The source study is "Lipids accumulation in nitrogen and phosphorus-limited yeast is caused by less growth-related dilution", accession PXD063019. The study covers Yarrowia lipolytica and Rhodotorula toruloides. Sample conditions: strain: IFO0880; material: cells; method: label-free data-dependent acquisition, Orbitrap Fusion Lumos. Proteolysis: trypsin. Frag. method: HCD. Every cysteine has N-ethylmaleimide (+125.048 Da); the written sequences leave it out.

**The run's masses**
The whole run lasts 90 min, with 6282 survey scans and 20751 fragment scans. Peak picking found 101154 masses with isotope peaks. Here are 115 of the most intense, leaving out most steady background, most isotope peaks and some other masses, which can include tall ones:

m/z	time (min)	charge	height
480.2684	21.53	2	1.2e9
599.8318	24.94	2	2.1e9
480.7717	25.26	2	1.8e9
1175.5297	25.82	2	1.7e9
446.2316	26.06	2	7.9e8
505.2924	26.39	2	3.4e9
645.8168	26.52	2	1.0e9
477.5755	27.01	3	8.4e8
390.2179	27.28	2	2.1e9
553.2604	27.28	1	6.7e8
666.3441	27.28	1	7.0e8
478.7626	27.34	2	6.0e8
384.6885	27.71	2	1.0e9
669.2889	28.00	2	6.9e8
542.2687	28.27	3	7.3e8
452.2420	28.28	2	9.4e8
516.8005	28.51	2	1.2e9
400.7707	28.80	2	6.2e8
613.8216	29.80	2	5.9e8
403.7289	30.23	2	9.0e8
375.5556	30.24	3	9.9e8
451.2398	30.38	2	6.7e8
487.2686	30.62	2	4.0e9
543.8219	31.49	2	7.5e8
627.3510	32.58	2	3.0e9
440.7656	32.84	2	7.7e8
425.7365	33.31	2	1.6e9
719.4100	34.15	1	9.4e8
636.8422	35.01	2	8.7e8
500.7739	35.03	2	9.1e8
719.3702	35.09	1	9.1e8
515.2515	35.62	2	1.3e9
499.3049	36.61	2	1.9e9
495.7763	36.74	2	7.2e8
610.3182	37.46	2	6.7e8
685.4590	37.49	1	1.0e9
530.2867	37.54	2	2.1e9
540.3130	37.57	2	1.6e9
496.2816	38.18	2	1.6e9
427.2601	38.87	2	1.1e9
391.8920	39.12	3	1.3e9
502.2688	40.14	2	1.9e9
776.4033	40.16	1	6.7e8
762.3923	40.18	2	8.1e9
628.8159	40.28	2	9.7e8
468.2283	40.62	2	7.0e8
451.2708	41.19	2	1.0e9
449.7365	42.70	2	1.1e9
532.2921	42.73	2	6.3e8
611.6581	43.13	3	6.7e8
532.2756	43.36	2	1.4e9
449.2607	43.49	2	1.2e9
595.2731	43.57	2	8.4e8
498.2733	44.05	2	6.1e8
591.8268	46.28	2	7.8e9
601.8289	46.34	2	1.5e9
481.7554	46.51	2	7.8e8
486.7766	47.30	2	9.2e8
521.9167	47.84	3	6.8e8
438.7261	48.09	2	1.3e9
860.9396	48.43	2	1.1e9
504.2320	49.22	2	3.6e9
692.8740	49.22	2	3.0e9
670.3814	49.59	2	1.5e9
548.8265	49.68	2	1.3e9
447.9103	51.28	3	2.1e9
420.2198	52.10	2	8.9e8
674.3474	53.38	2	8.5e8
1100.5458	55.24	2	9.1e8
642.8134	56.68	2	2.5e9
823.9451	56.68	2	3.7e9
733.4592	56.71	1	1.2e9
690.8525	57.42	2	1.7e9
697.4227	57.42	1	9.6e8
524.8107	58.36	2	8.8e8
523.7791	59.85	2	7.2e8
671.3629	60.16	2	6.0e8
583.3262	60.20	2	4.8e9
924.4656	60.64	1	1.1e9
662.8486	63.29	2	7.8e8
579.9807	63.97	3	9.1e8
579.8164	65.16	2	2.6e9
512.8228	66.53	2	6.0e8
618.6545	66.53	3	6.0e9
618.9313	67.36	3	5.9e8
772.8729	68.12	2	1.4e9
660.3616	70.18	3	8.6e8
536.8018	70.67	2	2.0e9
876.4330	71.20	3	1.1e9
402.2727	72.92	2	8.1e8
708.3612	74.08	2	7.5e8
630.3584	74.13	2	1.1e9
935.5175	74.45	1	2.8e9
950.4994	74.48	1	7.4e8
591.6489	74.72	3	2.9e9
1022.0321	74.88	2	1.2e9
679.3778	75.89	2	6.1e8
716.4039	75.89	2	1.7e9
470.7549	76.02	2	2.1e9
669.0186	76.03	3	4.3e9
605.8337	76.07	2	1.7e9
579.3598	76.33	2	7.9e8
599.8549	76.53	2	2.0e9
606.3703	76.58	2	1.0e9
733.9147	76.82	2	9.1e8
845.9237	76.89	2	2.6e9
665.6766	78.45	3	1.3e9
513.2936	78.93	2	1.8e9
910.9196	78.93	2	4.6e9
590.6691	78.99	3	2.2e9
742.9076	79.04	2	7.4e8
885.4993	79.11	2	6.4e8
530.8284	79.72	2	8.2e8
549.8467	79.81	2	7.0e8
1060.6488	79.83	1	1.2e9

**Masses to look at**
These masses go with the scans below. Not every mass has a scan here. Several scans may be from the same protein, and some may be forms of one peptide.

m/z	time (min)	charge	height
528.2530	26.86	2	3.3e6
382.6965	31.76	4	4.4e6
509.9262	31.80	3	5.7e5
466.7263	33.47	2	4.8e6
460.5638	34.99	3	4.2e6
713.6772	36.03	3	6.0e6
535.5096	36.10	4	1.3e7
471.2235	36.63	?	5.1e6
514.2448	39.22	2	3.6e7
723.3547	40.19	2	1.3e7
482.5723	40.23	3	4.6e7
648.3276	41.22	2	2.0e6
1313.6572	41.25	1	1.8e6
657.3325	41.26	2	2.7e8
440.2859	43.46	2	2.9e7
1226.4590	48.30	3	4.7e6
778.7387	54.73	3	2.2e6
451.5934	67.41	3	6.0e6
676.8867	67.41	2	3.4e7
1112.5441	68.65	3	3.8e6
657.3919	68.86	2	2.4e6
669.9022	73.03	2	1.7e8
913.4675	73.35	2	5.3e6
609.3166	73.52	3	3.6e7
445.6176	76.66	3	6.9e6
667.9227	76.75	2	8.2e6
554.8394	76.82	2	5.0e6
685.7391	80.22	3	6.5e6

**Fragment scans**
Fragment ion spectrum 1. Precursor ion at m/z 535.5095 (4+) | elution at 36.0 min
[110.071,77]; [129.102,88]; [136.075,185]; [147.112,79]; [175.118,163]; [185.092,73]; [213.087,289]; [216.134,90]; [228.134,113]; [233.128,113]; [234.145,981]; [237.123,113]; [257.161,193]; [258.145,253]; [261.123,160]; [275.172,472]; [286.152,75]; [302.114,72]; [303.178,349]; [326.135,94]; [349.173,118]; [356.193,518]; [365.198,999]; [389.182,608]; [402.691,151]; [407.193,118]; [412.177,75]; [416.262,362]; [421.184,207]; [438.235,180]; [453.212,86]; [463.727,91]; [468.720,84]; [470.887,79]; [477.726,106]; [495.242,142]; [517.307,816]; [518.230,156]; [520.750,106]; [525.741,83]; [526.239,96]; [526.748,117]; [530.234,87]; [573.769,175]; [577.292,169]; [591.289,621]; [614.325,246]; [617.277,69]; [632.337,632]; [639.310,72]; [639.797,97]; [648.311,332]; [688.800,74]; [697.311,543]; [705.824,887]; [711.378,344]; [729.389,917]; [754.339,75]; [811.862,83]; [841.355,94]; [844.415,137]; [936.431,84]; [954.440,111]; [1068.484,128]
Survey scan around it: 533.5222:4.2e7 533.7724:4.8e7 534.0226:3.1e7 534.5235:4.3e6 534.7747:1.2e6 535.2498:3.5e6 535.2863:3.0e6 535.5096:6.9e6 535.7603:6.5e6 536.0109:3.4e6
Interpretation: YTHQSHSINLNDPDTLQR
Reliability: secure
From: Eukaryotic translation initiation factor 3 subunit A (TIF32, A0A511K8Y7)
What each peak is: {"110.071": "immonium H", "136.075": "immonium Y", "175.118": "y1", "185.092": "int DP-CO", "213.087": "int DP", "228.134": "int IN", "237.123": "a2", "286.152": "y2-NH3", "303.178": "y2", "356.193": "y6-H2O++", "365.198": "y6++", "412.177": "b7-H2O++", "416.262": "y3", "421.184": "b7++", "468.720": "b8-H2O++", "470.887": "b12+++", "477.726": "b8++", "517.307": "y4", "525.741": "b9-H2O++", "526.239": "b9-NH3++", "530.234": "b4", "591.289": "b10++", "614.325": "y5-H2O", "632.337": "y5", "639.310": "b11-H2O++", "639.797": "b11-NH3++", "648.311": "b11++", "697.311": "b12-NH3++", "705.824": "b12++", "711.378": "y6-H2O", "729.389": "y6", "811.862": "b14++", "841.355": "b7", "844.415": "y7", "936.431": "b8-H2O", "954.440": "b8", "1068.484": "b9"}

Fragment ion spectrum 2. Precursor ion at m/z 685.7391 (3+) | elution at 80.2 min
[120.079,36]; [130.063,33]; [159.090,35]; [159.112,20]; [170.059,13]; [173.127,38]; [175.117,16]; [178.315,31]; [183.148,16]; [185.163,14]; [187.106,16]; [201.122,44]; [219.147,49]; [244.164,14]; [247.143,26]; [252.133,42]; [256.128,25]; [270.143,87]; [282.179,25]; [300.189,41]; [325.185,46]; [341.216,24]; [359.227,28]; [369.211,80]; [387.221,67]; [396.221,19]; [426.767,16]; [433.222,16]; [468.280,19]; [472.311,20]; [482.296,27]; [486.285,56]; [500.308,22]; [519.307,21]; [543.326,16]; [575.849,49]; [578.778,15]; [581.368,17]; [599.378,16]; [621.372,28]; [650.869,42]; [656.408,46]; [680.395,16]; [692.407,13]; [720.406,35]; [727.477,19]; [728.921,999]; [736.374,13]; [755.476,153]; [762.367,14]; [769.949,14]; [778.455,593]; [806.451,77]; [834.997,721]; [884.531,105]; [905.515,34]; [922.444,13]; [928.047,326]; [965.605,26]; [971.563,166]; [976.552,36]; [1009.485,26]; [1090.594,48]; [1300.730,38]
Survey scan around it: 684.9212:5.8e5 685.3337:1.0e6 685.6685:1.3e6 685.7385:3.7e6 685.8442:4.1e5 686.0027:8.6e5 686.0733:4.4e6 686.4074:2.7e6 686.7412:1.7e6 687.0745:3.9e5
Interpretation: unassigned

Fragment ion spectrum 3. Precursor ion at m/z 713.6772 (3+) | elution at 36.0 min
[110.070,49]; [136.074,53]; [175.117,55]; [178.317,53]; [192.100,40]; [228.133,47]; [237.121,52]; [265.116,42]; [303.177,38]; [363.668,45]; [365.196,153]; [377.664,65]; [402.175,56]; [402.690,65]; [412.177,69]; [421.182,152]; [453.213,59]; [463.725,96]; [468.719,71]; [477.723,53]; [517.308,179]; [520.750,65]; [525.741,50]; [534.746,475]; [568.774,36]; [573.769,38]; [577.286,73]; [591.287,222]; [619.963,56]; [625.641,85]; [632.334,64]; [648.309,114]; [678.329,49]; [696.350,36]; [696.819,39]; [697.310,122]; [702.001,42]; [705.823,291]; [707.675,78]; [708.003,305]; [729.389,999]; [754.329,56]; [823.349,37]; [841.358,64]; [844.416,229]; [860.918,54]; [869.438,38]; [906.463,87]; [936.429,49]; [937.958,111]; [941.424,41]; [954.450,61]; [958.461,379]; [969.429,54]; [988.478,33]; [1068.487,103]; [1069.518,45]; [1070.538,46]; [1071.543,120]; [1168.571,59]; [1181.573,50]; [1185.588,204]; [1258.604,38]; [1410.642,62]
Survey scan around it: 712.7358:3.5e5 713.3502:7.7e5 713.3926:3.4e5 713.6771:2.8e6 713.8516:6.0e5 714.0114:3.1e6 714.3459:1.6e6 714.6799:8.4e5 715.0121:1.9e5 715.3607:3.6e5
Same neutral mass as scan 1, in a different charge state and at about the same time. The peaks in common include that scan's b12++, y1, y2, y4, y5, y6, y6++ and y7.
Interpretation: YTHQSHSINLNDPDTLQR
Reliability: secure
From: Eukaryotic translation initiation factor 3 subunit A (TIF32, A0A511K8Y7)
What each peak is: {"110.070": "immonium H", "136.074": "immonium Y", "175.117": "y1", "228.133": "int IN", "237.121": "a2", "265.116": "b2", "303.177": "y2", "365.196": "y6++", "377.664": "b6++", "402.175": "b3", "412.177": "b7-H2O++", "421.182": "b7++", "468.719": "b8-H2O++", "477.723": "b8++", "517.308": "y4", "525.741": "b9-H2O++", "534.746": "b9++", "591.287": "b10++", "625.641": "y16+++", "632.334": "y5", "648.309": "b11++", "696.819": "b12-H2O++", "697.310": "b12-NH3++", "705.823": "b12++", "707.675": "prec-H2O+++", "708.003": "prec-NH3+++", "729.389": "y6", "754.329": "b6", "823.349": "b7-H2O", "841.358": "b7", "844.416": "y7", "860.918": "y15-NH3++", "869.438": "y15++", "936.429": "b8-H2O", "937.958": "y16++", "941.424": "y8-NH3", "954.450": "b8", "958.461": "y8", "988.478": "y17++", "1068.487": "b9", "1071.543": "y9", "1168.571": "y10-NH3", "1181.573": "b10", "1185.588": "y10", "1410.642": "b12"}

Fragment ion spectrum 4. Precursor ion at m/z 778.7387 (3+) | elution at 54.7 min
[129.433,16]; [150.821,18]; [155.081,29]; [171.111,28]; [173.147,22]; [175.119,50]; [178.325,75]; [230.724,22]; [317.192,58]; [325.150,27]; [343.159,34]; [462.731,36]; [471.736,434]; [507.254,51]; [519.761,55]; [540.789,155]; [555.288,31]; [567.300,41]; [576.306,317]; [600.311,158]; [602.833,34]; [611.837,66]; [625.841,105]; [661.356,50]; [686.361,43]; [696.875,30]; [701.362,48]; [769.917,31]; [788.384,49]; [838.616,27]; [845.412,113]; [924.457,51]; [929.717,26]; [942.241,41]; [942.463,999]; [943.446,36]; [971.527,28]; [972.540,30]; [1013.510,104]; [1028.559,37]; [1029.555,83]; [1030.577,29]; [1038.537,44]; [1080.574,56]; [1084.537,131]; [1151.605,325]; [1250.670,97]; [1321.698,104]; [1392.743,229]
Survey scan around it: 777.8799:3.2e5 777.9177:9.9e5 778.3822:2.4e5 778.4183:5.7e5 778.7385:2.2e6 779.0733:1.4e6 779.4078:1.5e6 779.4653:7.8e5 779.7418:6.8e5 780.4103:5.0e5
Interpretation: LAQTLHSTLN(+0.98)AVAAPGSTPADAAR
Reliability: favoured
Lower-ranked matches: LAQ(+0.98)TLHSTLNAVAAPGSTPADAAR (outside chance)
Too few site-determining ions to place the modification firmly.
From: a variant or close relative of Eukaryotic translation initiation factor 3 subunit A (TIF32, A0A511K8Y7)
What each peak is for the leading candidate: {"155.081": "int PG", "171.111": "int AV", "175.119": "y1", "317.192": "y3", "343.159": "int PGST", "462.731": "y10-H2O++", "471.736": "y10++", "507.254": "y11++", "540.789": "b10++", "567.300": "b11-H2O++", "576.306": "b11++", "600.311": "y6", "625.841": "b12++", "661.356": "b13++", "696.875": "b14++", "701.362": "y7", "788.384": "y8", "845.412": "y9", "924.457": "y10-H2O", "942.463": "y10", "1013.510": "y11", "1080.574": "b10", "1084.537": "y12", "1151.605": "b11", "1250.670": "b12", "1321.698": "b13", "1392.743": "b14"}

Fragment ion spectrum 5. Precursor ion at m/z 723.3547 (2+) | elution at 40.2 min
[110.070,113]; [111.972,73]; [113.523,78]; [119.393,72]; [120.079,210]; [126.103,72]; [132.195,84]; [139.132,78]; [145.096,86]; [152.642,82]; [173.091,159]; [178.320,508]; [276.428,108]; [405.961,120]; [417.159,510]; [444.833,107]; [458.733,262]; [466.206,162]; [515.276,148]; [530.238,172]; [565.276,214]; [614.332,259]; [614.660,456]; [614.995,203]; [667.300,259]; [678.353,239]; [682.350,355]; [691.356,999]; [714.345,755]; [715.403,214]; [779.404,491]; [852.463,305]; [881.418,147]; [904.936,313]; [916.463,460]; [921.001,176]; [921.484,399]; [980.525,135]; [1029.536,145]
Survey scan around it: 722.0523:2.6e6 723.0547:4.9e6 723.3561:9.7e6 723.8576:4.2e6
Interpretation: TAEDIHTLVGM(+15.99)SR
Reliability: secure
From: Eukaryotic translation initiation factor 3 subunit A (TIF32, A0A511K8Y7)
What each peak is: {"110.070": "immonium H", "145.096": "a2", "173.091": "b2", "417.159": "b4", "458.733": "y8++", "466.206": "y4", "515.276": "y9++", "530.238": "b5", "565.276": "y5", "667.300": "b6", "678.353": "y6", "691.356": "prec-CH4SO++", "714.345": "prec-H2O++", "715.403": "y7-CH4SO", "779.404": "y7", "852.463": "y8-CH4SO", "881.418": "b8", "916.463": "y8", "1029.536": "y9"}

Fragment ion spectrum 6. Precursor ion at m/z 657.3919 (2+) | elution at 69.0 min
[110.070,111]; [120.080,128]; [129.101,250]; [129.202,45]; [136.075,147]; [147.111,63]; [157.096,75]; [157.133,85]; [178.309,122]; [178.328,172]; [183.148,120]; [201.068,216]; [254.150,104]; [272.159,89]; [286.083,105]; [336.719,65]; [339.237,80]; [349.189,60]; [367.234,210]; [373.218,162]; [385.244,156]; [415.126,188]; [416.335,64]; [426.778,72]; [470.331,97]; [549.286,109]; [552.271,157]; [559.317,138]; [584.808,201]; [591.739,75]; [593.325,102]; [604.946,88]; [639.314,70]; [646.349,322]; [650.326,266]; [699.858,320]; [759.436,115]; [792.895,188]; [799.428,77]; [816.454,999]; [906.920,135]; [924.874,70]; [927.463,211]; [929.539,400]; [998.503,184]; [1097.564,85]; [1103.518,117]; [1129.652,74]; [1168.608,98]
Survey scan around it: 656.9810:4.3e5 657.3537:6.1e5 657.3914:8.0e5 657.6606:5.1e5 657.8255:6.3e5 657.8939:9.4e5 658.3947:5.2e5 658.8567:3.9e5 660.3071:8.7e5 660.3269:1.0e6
Interpretation: LASLIGLSSVPTR
Reliability: secure
From: Eukaryotic translation initiation factor 3 subunit A (TIF32, A0A511K8Y7)
What each peak is: {"157.133": "a2", "254.150": "b3-H2O", "272.159": "b3", "367.234": "b4-H2O", "373.218": "y3", "385.244": "b4", "559.317": "y5", "646.349": "y6", "759.436": "y7", "799.428": "y8-NH3", "816.454": "y8", "929.539": "y9", "1129.652": "y11"}

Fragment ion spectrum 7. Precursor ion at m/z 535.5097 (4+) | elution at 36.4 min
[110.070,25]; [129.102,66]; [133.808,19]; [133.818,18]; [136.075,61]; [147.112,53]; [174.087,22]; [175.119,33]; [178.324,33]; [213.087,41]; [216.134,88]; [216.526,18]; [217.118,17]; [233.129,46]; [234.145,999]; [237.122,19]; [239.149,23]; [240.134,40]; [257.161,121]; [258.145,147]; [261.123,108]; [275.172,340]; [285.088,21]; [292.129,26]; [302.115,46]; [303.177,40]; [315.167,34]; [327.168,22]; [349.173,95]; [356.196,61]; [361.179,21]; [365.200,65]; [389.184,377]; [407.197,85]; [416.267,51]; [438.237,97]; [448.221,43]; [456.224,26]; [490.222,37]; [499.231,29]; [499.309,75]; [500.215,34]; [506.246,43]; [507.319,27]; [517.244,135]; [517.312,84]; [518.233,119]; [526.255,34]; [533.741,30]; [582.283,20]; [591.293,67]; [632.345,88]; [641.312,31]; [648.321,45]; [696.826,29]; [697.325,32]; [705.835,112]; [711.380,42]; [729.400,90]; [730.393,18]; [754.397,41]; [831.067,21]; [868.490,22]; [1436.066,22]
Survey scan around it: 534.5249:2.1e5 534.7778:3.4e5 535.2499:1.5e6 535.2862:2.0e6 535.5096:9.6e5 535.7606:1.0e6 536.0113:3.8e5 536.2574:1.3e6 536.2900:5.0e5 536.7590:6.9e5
The same neutral mass as scan 3, in a different charge state and at about the same time. Shared peaks include scan 3's b11++, b12++, y1, y2, y4, y5, y6 and y6++.
Interpretation: YTHQSHSINLNDPDTLQR
Reliability: probable
From: Eukaryotic translation initiation factor 3 subunit A (TIF32, A0A511K8Y7)
What each peak is: {"110.070": "immonium H", "136.075": "immonium Y", "175.119": "y1", "237.122": "a2", "303.177": "y2", "356.196": "y6-H2O++", "365.200": "y6++", "416.267": "y3", "499.309": "y4-H2O", "517.312": "y4", "582.283": "b10-H2O++", "591.293": "b10++", "632.345": "y5", "648.321": "b11++", "696.826": "b12-H2O++", "697.325": "b12-NH3++", "705.835": "b12++", "711.380": "y6-H2O", "729.400": "y6"}

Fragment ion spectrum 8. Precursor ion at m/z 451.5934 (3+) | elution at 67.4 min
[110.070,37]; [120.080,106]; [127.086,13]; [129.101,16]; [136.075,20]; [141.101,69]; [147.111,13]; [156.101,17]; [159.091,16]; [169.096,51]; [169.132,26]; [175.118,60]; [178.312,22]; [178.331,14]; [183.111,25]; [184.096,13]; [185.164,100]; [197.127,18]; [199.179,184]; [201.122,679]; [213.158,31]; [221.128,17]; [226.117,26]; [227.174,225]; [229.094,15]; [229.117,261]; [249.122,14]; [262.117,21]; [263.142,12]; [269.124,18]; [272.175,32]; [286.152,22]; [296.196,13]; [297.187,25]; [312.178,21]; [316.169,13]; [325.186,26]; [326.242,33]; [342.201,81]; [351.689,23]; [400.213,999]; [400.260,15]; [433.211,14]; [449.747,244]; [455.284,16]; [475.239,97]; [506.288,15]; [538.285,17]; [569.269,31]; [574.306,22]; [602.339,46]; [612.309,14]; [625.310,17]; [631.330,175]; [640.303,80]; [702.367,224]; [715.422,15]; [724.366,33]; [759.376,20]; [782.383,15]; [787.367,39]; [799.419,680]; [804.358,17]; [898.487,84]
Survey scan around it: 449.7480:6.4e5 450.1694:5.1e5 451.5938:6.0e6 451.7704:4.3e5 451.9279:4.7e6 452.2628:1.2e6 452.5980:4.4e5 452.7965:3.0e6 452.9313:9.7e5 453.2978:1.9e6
Interpretation: DLLIVPAGVYHR
Reliability: secure
From: Acireductone dioxygenase (ADI1, A0A511KBC2)
What each peak is: {"110.070": "immonium H", "136.075": "immonium Y", "141.101": "int PA-CO", "169.096": "int PA", "169.132": "int VP-CO", "175.118": "y1", "185.164": "int IV-CO", "197.127": "int VP", "199.179": "int LL-CO", "201.122": "a2", "213.158": "int IV", "226.117": "int PAG", "227.174": "int LL", "229.117": "b2", "312.178": "y2", "316.169": "y5++", "325.186": "int VPAG", "326.242": "int LIV", "342.201": "b3", "351.689": "y6++", "400.213": "y7++", "449.747": "y8++", "455.284": "b4", "475.239": "y3", "506.288": "y9++", "574.306": "y4", "625.310": "int PAGVYH", "631.330": "y5", "702.367": "y6", "799.419": "y7", "898.487": "y8"}

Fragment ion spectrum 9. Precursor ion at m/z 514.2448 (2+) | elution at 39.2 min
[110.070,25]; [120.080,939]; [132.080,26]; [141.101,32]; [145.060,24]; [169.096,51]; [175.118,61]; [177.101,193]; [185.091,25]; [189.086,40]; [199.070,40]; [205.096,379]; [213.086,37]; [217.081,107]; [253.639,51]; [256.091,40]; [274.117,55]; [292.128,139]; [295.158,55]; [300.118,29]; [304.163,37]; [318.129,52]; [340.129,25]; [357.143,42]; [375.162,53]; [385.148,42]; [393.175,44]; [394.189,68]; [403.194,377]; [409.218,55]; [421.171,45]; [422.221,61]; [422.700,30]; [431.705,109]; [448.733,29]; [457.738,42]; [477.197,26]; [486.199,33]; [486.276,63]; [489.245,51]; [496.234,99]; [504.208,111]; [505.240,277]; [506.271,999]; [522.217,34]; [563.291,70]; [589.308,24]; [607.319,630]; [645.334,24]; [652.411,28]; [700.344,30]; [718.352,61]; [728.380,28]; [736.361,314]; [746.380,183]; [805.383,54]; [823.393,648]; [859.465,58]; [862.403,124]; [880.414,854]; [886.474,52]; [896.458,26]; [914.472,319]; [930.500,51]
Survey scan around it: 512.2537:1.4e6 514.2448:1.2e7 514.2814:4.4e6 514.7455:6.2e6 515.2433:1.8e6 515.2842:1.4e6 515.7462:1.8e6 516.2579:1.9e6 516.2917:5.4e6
Interpretation: FGSETPSFR
Reliability: secure
From: Eukaryotic translation initiation factor 3 subunit A (TIF32, A0A511K8Y7)
What each peak is: {"120.080": "immonium F", "145.060": "int GS", "175.118": "y1", "177.101": "a2", "185.091": "int PS", "189.086": "int SE-CO", "199.070": "int SE-H2O", "205.096": "b2", "217.081": "int SE", "253.639": "y4++", "274.117": "b3-H2O", "292.128": "b3", "295.158": "y5-H2O++", "300.118": "int SET-H2O", "304.163": "y5++", "318.129": "int SET", "393.175": "a4", "403.194": "y7-H2O++", "409.218": "y3", "421.171": "b4", "431.705": "y8-H2O++", "489.245": "y4-NH3", "504.208": "b5-H2O", "505.240": "prec-H2O++", "506.271": "y4", "522.217": "b5", "589.308": "y5-H2O", "607.319": "y5", "718.352": "y6-H2O", "736.361": "y6", "805.383": "y7-H2O", "823.393": "y7", "862.403": "y8-H2O", "880.414": "y8"}

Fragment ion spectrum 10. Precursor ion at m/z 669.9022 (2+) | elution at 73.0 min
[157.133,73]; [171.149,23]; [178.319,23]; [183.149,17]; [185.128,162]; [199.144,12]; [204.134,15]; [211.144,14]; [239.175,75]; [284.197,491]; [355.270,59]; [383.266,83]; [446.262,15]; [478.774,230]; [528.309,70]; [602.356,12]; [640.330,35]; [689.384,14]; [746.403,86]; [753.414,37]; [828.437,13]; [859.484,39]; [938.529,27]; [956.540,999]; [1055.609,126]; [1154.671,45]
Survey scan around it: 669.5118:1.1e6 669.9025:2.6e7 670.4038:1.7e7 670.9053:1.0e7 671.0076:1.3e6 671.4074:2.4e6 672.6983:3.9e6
Interpretation: ALVVPLGSGVEIGK
Reliability: secure
From: a variant or close relative of Eukaryotic translation initiation factor 3 subunit A (TIF32, A0A511K8Y7)
What each peak is: {"157.133": "a2", "171.149": "int VV-CO", "183.149": "int PL-CO", "185.128": "b2", "199.144": "int VV", "204.134": "y2", "211.144": "int PL", "284.197": "b3", "355.270": "a4", "383.266": "b4", "446.262": "y4", "478.774": "y10++", "528.309": "y11++", "602.356": "y6", "689.384": "y7", "746.403": "y8", "859.484": "y9", "938.529": "y10-H2O", "956.540": "y10", "1055.609": "y11", "1154.671": "y12"}

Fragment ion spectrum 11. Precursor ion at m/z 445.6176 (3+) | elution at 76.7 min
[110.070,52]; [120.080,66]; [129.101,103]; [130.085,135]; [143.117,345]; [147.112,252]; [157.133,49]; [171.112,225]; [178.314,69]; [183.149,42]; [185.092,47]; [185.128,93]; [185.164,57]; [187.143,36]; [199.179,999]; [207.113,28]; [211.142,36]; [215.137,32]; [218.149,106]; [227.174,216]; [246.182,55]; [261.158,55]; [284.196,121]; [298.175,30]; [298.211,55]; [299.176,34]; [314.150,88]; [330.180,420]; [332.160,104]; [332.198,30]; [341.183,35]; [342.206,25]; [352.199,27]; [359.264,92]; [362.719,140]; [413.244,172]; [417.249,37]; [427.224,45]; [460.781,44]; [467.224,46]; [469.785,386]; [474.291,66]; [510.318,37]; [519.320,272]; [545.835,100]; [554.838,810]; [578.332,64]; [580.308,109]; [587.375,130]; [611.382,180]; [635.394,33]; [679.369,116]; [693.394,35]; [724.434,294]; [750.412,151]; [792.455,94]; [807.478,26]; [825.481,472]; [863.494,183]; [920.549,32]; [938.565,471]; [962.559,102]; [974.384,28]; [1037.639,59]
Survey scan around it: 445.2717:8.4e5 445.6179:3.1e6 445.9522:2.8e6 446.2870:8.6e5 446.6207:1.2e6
Interpretation: LIAVLTHLDLVK
Reliability: secure
From: Eukaryotic translation initiation factor 3 subunit A (TIF32, A0A511K8Y7)
What each peak is: {"110.070": "immonium H", "129.101": "y1-H2O", "130.085": "y1-NH3", "143.117": "int AV-CO", "147.112": "y1", "157.133": "int IA-CO", "171.112": "int AV", "185.128": "int IA", "187.143": "int LT-CO", "199.179": "a2", "215.137": "int LT", "227.174": "b2", "246.182": "y2", "284.196": "int IAV", "298.211": "b3", "352.199": "int LTH", "359.264": "y3", "362.719": "y6++", "413.244": "y7++", "460.781": "y8-H2O++", "467.224": "int THLD", "469.785": "y8++", "474.291": "y4", "510.318": "y9-H2O++", "519.320": "y9++", "545.835": "y10-H2O++", "554.838": "y10++", "587.375": "y5", "611.382": "y11++", "724.434": "y6", "825.481": "y7", "920.549": "y8-H2O", "938.565": "y8", "1037.639": "y9"}

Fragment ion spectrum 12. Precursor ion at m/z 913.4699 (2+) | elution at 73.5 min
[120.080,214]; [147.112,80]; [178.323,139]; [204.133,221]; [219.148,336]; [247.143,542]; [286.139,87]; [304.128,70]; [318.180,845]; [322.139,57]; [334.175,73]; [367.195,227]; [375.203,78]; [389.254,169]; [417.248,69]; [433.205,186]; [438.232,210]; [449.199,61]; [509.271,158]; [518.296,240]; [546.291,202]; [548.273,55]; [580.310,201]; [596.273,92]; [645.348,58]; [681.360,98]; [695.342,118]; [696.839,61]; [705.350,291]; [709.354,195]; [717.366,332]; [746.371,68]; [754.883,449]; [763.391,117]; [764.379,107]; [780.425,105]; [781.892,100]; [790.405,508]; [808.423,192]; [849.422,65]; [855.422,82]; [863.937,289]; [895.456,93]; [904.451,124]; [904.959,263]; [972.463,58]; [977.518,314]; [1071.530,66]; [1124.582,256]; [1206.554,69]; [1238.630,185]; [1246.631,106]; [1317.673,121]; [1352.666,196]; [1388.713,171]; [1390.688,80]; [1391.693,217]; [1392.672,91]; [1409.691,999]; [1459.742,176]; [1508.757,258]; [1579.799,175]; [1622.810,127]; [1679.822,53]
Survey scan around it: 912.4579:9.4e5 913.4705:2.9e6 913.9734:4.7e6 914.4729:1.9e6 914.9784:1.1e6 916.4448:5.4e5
Interpretation: VFAVGNNFLFHAAAYGK
Reliability: secure
From: Eukaryotic translation initiation factor 3 subunit A (TIF32, A0A511K8Y7)
What each peak is: {"120.080": "immonium F", "147.112": "y1", "204.133": "y2", "219.148": "a2", "247.143": "b2", "318.180": "b3", "367.195": "y3", "375.203": "int NFL", "389.254": "a4", "417.248": "b4", "438.232": "y4", "509.271": "y5", "580.310": "y6", "696.839": "y13-NH3++", "705.350": "y13++", "717.366": "y7", "746.371": "y14-NH3++", "754.883": "y14++", "781.892": "y15-NH3++", "790.405": "y15++", "849.422": "b8", "855.422": "y16-NH3++", "863.937": "y16++", "904.959": "prec-NH3++", "977.518": "y9", "1124.582": "y10", "1238.630": "y11", "1246.631": "b11", "1317.673": "b12", "1352.666": "y12", "1388.713": "b13", "1392.672": "y13-NH3", "1409.691": "y13", "1459.742": "b14", "1508.757": "y14", "1579.799": "y15", "1622.810": "b15", "1679.822": "b16"}

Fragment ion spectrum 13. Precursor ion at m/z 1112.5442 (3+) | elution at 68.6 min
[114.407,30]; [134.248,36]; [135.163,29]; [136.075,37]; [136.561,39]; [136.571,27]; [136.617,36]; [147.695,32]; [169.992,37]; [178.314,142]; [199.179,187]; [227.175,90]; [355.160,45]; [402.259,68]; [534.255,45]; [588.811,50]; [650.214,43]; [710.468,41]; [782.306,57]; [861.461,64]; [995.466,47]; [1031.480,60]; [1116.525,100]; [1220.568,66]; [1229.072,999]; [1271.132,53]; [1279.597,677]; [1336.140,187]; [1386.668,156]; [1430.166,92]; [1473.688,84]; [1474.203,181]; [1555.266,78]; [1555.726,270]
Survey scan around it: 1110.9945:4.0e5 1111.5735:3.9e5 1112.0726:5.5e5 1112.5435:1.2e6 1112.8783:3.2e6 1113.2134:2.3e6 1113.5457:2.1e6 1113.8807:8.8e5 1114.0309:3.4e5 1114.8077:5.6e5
Interpretation: LIYSSTLTPEQIAAGETEDTVAAQEEADARR
Reliability: probable
From: Eukaryotic translation initiation factor 3 subunit A (TIF32, A0A511K8Y7)
What each peak is: {"136.075": "immonium Y", "199.179": "a2", "227.175": "b2", "355.160": "int PEQ", "402.259": "y3", "861.461": "b8-H2O", "995.466": "y19++", "1116.525": "y10", "1220.568": "y23-NH3++", "1229.072": "y23++", "1279.597": "y24++", "1336.140": "y25++", "1386.668": "y26++", "1430.166": "y27++", "1473.688": "y28++"}

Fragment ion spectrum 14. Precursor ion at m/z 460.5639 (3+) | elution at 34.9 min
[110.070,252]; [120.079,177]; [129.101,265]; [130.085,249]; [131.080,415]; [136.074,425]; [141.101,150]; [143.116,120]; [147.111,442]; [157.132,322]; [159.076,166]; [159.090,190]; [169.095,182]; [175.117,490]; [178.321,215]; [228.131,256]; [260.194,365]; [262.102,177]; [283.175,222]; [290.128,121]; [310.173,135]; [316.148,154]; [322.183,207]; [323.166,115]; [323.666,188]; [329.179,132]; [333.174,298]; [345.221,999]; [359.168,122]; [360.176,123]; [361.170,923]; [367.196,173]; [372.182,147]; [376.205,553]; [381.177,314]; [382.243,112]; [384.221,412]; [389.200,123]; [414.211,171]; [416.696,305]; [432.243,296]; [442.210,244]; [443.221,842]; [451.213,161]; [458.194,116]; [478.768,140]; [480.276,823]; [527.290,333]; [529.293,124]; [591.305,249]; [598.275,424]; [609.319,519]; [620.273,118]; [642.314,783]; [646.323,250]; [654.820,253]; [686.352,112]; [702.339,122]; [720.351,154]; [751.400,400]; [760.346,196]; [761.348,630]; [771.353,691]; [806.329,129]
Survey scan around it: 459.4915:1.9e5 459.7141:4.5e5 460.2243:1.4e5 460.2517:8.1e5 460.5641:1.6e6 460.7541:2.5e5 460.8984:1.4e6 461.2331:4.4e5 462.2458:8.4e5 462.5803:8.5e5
Interpretation: ALRADDEEGYLK
Reliability: secure
From: BY PROTMAP: gi|472585019|gb|EMS22585.1| ATP-dependent helicase STH1/SNF2 [Rhodosporidium toruloides NP11] gi|647403338|emb|CDR49466.1| RHTO0S27e00276g1_1 [Rhodosporidium toruloides] (FGENESH: predicted gene_6.23, A0A0K3CFD9)
What each peak is: {"129.101": "y1-H2O", "130.085": "y1-NH3", "136.074": "immonium Y", "147.111": "y1", "157.132": "a2", "260.194": "y2", "361.170": "y6-NH3++", "458.194": "int RADD", "480.276": "y4", "527.290": "b5", "591.305": "y5-H2O", "598.275": "y10++", "609.319": "y5", "642.314": "b6", "654.820": "y11++", "720.351": "y6-H2O", "771.353": "b7"}

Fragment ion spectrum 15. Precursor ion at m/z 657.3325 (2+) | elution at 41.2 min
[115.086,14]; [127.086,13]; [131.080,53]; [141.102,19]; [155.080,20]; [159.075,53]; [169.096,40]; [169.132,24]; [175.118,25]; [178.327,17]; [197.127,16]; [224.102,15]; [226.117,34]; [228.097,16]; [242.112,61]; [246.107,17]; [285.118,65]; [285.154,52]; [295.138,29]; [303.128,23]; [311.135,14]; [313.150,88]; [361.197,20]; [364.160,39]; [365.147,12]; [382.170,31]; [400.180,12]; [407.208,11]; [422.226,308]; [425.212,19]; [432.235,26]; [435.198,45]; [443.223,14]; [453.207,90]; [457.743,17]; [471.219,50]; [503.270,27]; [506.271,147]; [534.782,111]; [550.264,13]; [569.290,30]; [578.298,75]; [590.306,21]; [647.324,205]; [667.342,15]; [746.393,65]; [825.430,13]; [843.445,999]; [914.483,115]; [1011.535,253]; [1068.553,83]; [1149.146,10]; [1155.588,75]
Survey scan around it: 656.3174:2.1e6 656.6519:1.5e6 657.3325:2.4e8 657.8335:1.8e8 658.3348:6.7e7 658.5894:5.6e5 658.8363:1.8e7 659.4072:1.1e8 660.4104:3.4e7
Interpretation: SASGPAPVGSAAWR
Reliability: secure
From: Eukaryotic translation initiation factor 3 subunit A (TIF32, A0A511K8Y7)
What each peak is: {"127.086": "int GP-CO", "131.080": "a2", "141.102": "int PA-CO", "155.080": "int GP", "159.075": "b2", "169.096": "int PA", "169.132": "int PV-CO", "175.118": "y1", "197.127": "int PV", "224.102": "int SGP-H2O", "226.117": "int GPA", "228.097": "b3-H2O", "242.112": "int SGP", "246.107": "b3", "285.118": "b4-H2O", "303.128": "b4", "313.150": "int ASGP", "361.197": "y2", "382.170": "b5-H2O", "400.180": "b5", "422.226": "y8++", "432.235": "y3", "443.223": "a6", "453.207": "b6-H2O", "457.743": "y9++", "471.219": "b6", "503.270": "y4", "506.271": "y10++", "534.782": "y11++", "550.264": "b7-H2O", "569.290": "y12-H2O++", "578.298": "y12++", "590.306": "y5", "647.324": "y6", "667.342": "b8", "746.393": "y7", "825.430": "y8-H2O", "843.445": "y8", "914.483": "y9", "1011.535": "y10", "1068.553": "y11", "1155.588": "y12"}

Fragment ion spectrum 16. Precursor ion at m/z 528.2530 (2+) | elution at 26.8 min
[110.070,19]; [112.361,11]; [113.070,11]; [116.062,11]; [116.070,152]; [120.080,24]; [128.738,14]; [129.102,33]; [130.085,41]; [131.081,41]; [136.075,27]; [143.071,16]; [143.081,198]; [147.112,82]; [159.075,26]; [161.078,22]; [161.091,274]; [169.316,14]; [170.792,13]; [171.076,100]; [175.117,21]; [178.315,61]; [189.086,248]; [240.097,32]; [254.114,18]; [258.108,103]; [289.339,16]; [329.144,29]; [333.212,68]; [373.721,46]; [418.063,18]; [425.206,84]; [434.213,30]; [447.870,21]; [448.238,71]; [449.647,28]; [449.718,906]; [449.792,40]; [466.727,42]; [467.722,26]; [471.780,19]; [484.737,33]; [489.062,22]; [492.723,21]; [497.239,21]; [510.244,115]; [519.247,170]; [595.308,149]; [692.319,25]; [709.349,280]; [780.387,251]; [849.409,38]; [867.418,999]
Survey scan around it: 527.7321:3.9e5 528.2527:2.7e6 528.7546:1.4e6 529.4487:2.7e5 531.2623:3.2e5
Interpretation: STSANFDSVK
Reliability: secure
From: Eukaryotic translation initiation factor 3 subunit A (TIF32, A0A511K8Y7)
What each peak is: {"120.080": "immonium F", "129.102": "y1-H2O", "130.085": "y1-NH3", "131.081": "int SA-CO", "147.112": "y1", "159.075": "int SA", "161.091": "a2", "171.076": "b2-H2O", "189.086": "b2", "258.108": "b3-H2O", "329.144": "b4-H2O", "333.212": "y3", "425.206": "y8-H2O++", "434.213": "y8++", "448.238": "y4", "484.737": "y9++", "519.247": "prec-H2O++", "595.308": "y5", "692.319": "y6-NH3", "709.349": "y6", "780.387": "y7", "849.409": "y8-H2O", "867.418": "y8"}

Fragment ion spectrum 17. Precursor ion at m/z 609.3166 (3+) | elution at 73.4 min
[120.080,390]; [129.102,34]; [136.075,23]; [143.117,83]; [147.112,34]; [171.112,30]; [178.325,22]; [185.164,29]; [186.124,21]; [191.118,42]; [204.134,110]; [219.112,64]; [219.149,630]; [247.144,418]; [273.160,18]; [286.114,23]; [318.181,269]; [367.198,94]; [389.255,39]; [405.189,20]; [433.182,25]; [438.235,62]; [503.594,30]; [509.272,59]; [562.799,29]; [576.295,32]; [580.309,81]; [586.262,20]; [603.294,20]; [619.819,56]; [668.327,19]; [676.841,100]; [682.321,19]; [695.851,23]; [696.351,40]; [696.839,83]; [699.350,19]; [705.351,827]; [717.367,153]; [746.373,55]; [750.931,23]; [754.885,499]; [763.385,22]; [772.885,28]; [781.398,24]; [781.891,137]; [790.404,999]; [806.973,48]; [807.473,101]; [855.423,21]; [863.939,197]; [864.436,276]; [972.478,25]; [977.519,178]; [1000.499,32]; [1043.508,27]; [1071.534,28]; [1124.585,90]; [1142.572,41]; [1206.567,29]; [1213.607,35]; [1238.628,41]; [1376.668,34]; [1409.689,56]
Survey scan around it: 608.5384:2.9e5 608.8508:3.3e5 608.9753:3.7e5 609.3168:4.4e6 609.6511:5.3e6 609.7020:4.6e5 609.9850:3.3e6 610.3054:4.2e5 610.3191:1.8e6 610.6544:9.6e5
Same neutral mass as scan 12, in a different charge state and at about the same time. Shared peaks include scan 12's y9, y10, y11, y13, y13++, y14++, y15++ and y16++.
Interpretation: VFAVGNNFLFHAAAYGK
Reliability: secure
From: Eukaryotic translation initiation factor 3 subunit A (TIF32, A0A511K8Y7)
What each peak is: {"120.080": "immonium F", "129.102": "y1-H2O", "136.075": "immonium Y", "143.117": "int AV-CO", "147.112": "y1", "171.112": "int AV", "186.124": "y2-H2O", "191.118": "int FA-CO", "204.134": "y2", "219.112": "int FA", "219.149": "a2", "247.144": "b2", "286.114": "int GNN", "318.181": "b3", "367.198": "y3", "433.182": "int GNNF", "438.235": "y4", "503.594": "y14+++", "509.272": "y5", "562.799": "y10++", "576.295": "y16+++", "580.309": "y6", "619.819": "y11++", "668.327": "y12-NH3++", "676.841": "y12++", "696.839": "y13-NH3++", "705.351": "y13++", "717.367": "y7", "746.373": "y14-NH3++", "754.885": "y14++", "781.891": "y15-NH3++", "790.404": "y15++", "855.423": "y16-NH3++", "863.939": "y16++", "864.436": "y8", "977.519": "y9", "1124.585": "y10", "1238.628": "y11", "1409.689": "y13"}

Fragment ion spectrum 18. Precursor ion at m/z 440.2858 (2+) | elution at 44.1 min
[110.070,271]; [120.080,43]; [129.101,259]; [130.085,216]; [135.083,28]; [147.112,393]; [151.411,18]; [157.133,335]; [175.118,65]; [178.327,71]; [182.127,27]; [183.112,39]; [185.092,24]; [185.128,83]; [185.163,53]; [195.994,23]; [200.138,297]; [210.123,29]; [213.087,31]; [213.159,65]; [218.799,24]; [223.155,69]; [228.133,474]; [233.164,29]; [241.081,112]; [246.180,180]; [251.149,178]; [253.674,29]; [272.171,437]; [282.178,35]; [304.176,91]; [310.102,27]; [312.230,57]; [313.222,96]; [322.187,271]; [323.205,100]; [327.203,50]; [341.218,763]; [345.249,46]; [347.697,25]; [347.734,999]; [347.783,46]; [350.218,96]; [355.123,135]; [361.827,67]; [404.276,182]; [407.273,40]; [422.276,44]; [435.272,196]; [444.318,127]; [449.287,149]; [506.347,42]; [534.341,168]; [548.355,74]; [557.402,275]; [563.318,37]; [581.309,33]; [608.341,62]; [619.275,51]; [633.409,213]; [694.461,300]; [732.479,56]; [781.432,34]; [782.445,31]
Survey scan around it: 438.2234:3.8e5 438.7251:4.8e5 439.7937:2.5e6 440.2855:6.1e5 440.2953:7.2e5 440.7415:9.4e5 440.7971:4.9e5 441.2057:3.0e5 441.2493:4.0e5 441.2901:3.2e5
Interpretation: no reliable match

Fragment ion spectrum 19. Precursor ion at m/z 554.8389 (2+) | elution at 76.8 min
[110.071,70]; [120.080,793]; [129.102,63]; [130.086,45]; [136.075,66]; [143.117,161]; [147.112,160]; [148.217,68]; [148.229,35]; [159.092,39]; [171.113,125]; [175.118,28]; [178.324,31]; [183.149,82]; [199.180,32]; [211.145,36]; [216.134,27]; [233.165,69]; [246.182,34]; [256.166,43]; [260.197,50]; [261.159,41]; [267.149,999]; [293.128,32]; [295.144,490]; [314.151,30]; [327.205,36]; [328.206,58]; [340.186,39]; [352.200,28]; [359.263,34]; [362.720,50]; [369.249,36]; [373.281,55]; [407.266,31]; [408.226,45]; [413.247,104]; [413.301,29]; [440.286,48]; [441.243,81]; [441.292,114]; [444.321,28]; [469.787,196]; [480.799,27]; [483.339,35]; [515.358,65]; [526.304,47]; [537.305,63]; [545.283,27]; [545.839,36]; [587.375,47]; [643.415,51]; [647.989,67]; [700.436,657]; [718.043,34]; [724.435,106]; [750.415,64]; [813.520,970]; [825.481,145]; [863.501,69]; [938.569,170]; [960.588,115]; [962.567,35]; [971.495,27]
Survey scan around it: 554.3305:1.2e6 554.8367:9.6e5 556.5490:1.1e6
Against scan 11, this peptide measures about 226.17 Da lighter. Shared peaks include that scan's y3, y5, y6, y6++, y7, y7++, y8 and y8++.
Interpretation: AVLTHLDLVK
Reliability: secure
From: Eukaryotic translation initiation factor 3 subunit A (TIF32, A0A511K8Y7)
What each peak is: {"110.071": "immonium H", "129.102": "y1-H2O", "130.086": "y1-NH3", "143.117": "a2", "147.112": "y1", "171.113": "b2", "246.182": "y2", "352.200": "int LTH", "359.263": "y3", "362.720": "y6++", "413.247": "y7++", "469.787": "y8++", "545.839": "prec-H2O++", "587.375": "y5", "724.435": "y6", "750.415": "b7", "825.481": "y7", "863.501": "b8", "938.569": "y8", "962.567": "b9"}

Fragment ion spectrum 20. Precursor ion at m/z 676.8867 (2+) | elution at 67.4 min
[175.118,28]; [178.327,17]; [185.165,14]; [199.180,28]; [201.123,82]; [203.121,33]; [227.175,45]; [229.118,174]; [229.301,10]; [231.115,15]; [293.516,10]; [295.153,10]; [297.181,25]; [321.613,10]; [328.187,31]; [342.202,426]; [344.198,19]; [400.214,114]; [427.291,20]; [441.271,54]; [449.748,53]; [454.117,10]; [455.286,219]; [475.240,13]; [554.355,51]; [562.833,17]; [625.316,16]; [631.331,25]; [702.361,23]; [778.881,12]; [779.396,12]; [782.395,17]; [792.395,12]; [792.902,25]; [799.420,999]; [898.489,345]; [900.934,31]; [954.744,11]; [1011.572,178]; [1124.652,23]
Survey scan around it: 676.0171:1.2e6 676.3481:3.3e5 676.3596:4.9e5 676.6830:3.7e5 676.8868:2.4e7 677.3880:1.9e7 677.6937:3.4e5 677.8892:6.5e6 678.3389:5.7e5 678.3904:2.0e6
Same neutral mass as scan 8, at another charge and at about the same time. Recurring here: scan 8's y1, y3, y5, y6, y7, y7++, y8 and y8++.
Interpretation: DLLIVPAGVYHR
Reliability: secure
From: Acireductone dioxygenase (ADI1, A0A511KBC2)
What each peak is: {"175.118": "y1", "199.180": "int LL-CO", "201.123": "a2", "227.175": "int LL", "229.118": "b2", "295.153": "y2-NH3", "342.202": "b3", "400.214": "y7++", "427.291": "a4", "449.748": "y8++", "455.286": "b4", "475.240": "y3", "554.355": "b5", "562.833": "y10++", "631.331": "y5", "702.361": "y6", "782.395": "y7-NH3", "799.420": "y7", "898.489": "y8", "1011.572": "y9", "1124.652": "y10"}

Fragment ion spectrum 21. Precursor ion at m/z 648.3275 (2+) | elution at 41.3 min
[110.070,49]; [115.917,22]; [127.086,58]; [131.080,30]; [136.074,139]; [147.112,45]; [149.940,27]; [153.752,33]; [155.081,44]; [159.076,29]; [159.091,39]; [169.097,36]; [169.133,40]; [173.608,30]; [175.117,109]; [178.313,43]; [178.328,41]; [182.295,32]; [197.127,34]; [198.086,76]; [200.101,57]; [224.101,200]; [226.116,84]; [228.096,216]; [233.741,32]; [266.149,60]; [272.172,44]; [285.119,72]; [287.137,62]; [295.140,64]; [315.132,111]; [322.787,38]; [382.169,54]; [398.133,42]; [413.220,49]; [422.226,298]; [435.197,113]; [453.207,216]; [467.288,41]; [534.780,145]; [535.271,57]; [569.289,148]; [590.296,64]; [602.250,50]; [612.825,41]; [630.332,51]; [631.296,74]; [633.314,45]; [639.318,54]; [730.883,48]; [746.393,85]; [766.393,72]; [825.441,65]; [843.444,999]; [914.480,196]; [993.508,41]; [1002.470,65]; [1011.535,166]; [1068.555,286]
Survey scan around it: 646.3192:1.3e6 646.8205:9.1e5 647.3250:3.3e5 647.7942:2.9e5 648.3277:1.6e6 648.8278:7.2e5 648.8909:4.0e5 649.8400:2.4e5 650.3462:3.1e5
Relative to scan 15, this peptide measures about 18.01 Da lighter. Recurring here: that scan's y5, y7, y8, y8++, y9, y10, y11 and y11++. Shifted by that mass, divided by the ion's charge: that scan's b3 to 228.096, b4 to 285.119, b5 to 382.169, b6 to 453.207, y12++ to 569.289.
Interpretation: SAS(-18.01)GPAPVGSAAWR
Reliability: favoured
Lower-ranked matches: S(-18.01)ASGPAPVGSAAWR (outside chance)
Too few site-determining ions to place the modification firmly.
From: Eukaryotic translation initiation factor 3 subunit A (TIF32, A0A511K8Y7)
What each peak is for the leading candidate: {"127.086": "int GP-CO", "131.080": "a2", "155.081": "int GP", "159.076": "b2", "159.091": "immonium W", "169.097": "int PA", "169.133": "int PV-CO", "175.117": "y1", "197.127": "int PV", "198.086": "int AS(-18.01)G", "200.101": "a3", "224.101": "int S(-18.01)GP", "226.116": "int GPA", "228.096": "b3", "266.149": "int PAP", "285.119": "b4", "295.140": "int AS(-18.01)GP", "382.169": "b5", "413.220": "y8-H2O++", "422.226": "y8++", "435.197": "b6-H2O", "453.207": "b6", "534.780": "y11++", "569.289": "y12++", "590.296": "y5", "639.318": "prec-H2O++", "746.393": "y7", "825.441": "y8-H2O", "843.444": "y8", "914.480": "y9", "993.508": "y10-H2O", "1011.535": "y10", "1068.555": "y11"}

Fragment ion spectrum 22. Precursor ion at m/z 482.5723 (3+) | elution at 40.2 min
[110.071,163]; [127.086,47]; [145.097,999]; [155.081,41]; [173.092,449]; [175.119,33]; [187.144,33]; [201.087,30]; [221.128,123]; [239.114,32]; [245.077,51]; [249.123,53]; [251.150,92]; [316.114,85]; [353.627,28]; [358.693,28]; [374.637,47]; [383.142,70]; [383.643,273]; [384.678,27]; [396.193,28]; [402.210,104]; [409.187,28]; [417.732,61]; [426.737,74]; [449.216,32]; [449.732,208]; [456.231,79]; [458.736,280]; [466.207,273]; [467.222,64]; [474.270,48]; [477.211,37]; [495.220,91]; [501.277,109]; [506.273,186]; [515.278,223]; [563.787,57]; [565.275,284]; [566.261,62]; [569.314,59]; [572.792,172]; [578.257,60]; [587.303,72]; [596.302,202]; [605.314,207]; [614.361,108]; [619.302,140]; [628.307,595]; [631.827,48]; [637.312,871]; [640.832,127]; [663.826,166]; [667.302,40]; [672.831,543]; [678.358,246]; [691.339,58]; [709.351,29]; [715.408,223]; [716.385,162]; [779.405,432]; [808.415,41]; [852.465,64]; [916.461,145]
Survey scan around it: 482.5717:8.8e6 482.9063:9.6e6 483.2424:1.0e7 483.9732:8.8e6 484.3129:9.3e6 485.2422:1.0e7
The same neutral mass as scan 5, at another charge and at about the same time. Shared peaks include that scan's b6, y4, y5, y6, y7, y8, y8++ and y9++.
Interpretation: TAEDIHTLVGM(+15.99)SR
Reliability: secure
From: Eukaryotic translation initiation factor 3 subunit A (TIF32, A0A511K8Y7)
What each peak is: {"110.071": "immonium H", "145.097": "a2", "155.081": "b2-H2O", "173.092": "b2", "175.119": "y1", "201.087": "int AE", "239.114": "int HT", "245.077": "int ED", "251.150": "int IH", "316.114": "int AED", "384.678": "b7++", "402.210": "y4-CH4SO", "409.187": "y3", "426.737": "y8-CH4SO++", "449.732": "y8-H2O++", "458.736": "y8++", "466.207": "y4", "467.222": "int DIHT", "495.220": "int EDIH", "501.277": "y5-CH4SO", "506.273": "y9-H2O++", "515.278": "y9++", "563.787": "y10-H2O++", "565.275": "y5", "572.792": "y10++", "605.314": "y11-CH4SO++", "614.361": "y6-CH4SO", "628.307": "y11-H2O++", "637.312": "y11++", "640.832": "y12-CH4SO++", "663.826": "y12-H2O++", "667.302": "b6", "672.831": "y12++", "678.358": "y6", "715.408": "y7-CH4SO", "779.405": "y7", "852.465": "y8-CH4SO", "916.461": "y8"}

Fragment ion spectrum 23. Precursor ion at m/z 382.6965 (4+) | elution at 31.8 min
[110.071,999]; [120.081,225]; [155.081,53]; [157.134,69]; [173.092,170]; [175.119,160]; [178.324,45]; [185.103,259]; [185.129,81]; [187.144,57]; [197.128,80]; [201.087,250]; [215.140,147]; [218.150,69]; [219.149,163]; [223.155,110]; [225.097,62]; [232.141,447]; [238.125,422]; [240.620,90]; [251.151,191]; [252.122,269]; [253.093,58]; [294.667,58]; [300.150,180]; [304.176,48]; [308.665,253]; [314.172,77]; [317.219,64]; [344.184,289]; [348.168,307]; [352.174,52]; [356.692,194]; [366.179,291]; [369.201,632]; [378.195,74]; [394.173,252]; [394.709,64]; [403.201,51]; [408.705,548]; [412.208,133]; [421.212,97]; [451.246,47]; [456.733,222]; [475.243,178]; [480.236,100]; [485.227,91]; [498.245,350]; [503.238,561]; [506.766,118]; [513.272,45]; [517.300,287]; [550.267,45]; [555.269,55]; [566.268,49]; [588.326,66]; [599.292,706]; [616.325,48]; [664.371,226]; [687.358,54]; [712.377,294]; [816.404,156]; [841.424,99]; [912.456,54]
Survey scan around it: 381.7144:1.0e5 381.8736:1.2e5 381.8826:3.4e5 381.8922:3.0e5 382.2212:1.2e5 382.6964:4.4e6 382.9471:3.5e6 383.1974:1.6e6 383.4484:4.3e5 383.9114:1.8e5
Interpretation: HLDHLAEITEHGR
Reliability: secure
From: BY PROTMAP: gi|472585019|gb|EMS22585.1| ATP-dependent helicase STH1/SNF2 [Rhodosporidium toruloides NP11] gi|647403338|emb|CDR49466.1| RHTO0S27e00276g1_1 [Rhodosporidium toruloides] (FGENESH: predicted gene_6.23, A0A0K3CFD9)
What each peak is: {"110.071": "immonium H", "157.134": "int LA-CO", "173.092": "int AE-CO", "175.119": "y1", "185.103": "y3++", "185.129": "int LA", "187.144": "int IT-CO", "197.128": "int IT-H2O", "201.087": "int AE", "215.140": "int IT", "223.155": "a2", "225.097": "int DH-CO", "232.141": "y2", "240.620": "y4-H2O++", "251.151": "b2", "252.122": "b4++", "253.093": "int DH", "300.150": "y5++", "308.665": "b5++", "314.172": "int LAE", "344.184": "b6++", "348.168": "b3-H2O", "352.174": "y3-NH3", "356.692": "y6++", "366.179": "b3", "369.201": "y3", "378.195": "prec-H2O++++", "408.705": "b7++", "412.208": "y7-H2O++", "421.212": "y7++", "456.733": "y8++", "475.243": "a4", "480.236": "y4-H2O", "485.227": "b4-H2O", "498.245": "y4", "503.238": "b4", "506.766": "b9-H2O++", "513.272": "y9++", "588.326": "a5", "599.292": "y5", "616.325": "b5", "687.358": "b6", "712.377": "y6", "816.404": "b7", "841.424": "y7", "912.456": "y8"}

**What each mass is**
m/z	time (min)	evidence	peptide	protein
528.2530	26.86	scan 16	STSANFDSVK	TIF32
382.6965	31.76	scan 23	HLDHLAEITEHGR	BY PROTMAP: gi|472585019|gb|EMS22585.1| ATP-dependent helicase STH1/SNF2 [Rhodosporidium toruloides NP11] gi|647403338|emb|CDR49466.1| RHTO0S27e00276g1_1 [Rhodosporidium toruloides] (A0A0K3CFD9)
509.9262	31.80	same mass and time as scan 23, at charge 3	HLDHLAEITEHGR	BY PROTMAP: gi|472585019|gb|EMS22585.1| ATP-dependent helicase STH1/SNF2 [Rhodosporidium toruloides NP11] gi|647403338|emb|CDR49466.1| RHTO0S27e00276g1_1 [Rhodosporidium toruloides] (A0A0K3CFD9)
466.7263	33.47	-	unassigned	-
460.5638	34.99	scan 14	ALRADDEEGYLK	BY PROTMAP: gi|472585019|gb|EMS22585.1| ATP-dependent helicase STH1/SNF2 [Rhodosporidium toruloides NP11] gi|647403338|emb|CDR49466.1| RHTO0S27e00276g1_1 [Rhodosporidium toruloides] (A0A0K3CFD9)
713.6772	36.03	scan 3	YTHQSHSINLNDPDTLQR	TIF32
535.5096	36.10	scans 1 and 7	YTHQSHSINLNDPDTLQR	TIF32
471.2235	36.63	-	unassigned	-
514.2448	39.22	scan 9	FGSETPSFR	TIF32
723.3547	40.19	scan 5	TAEDIHTLVGM(+15.99)SR	TIF32
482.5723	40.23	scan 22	TAEDIHTLVGM(+15.99)SR	TIF32
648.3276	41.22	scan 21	SAS(-18.01)GPAPVGSAAWR (site uncertain)	TIF32
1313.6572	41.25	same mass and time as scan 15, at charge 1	SASGPAPVGSAAWR	TIF32
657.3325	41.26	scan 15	SASGPAPVGSAAWR	TIF32
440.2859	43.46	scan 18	unassigned	-
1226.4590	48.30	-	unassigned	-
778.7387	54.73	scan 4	LAQTLHSTLN(+0.98)AVAAPGSTPADAAR (site uncertain)	a variant or close relative of TIF32
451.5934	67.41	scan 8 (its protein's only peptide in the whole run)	DLLIVPAGVYHR	ADI1 (rests on one peptide)
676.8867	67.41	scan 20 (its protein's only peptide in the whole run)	DLLIVPAGVYHR	ADI1 (rests on one peptide)
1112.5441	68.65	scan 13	LIYSSTLTPEQIAAGETEDTVAAQEEADARR	TIF32
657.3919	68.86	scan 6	LASLIGLSSVPTR	TIF32
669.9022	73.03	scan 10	ALVVPLGSGVEIGK	a variant or close relative of TIF32
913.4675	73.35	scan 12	VFAVGNNFLFHAAAYGK	TIF32
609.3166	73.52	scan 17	VFAVGNNFLFHAAAYGK	TIF32
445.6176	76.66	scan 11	LIAVLTHLDLVK	TIF32
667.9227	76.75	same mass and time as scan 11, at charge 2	LIAVLTHLDLVK	TIF32
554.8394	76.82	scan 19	AVLTHLDLVK	TIF32
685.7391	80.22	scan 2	unassigned	-

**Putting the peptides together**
- Scans 1, 3, 4, 5, 6, 7, 9, 10, 11, 12, 13, 15, 16, 17, 19, 21 and 22: 12 peptides of Eukaryotic translation initiation factor 3 subunit A (TIF32, A0A511K8Y7) or of its close relatives.
- Scans 14 and 23: 2 peptides of BY PROTMAP: gi|472585019|gb|EMS22585.1| ATP-dependent helicase STH1/SNF2 [Rhodosporidium toruloides NP11] gi|647403338|emb|CDR49466.1| RHTO0S27e00276g1_1 [Rhodosporidium toruloides] (FGENESH: predicted gene_6.23, A0A0K3CFD9). These scans cover residues 350-362 and 407-418 of its 1329 residues.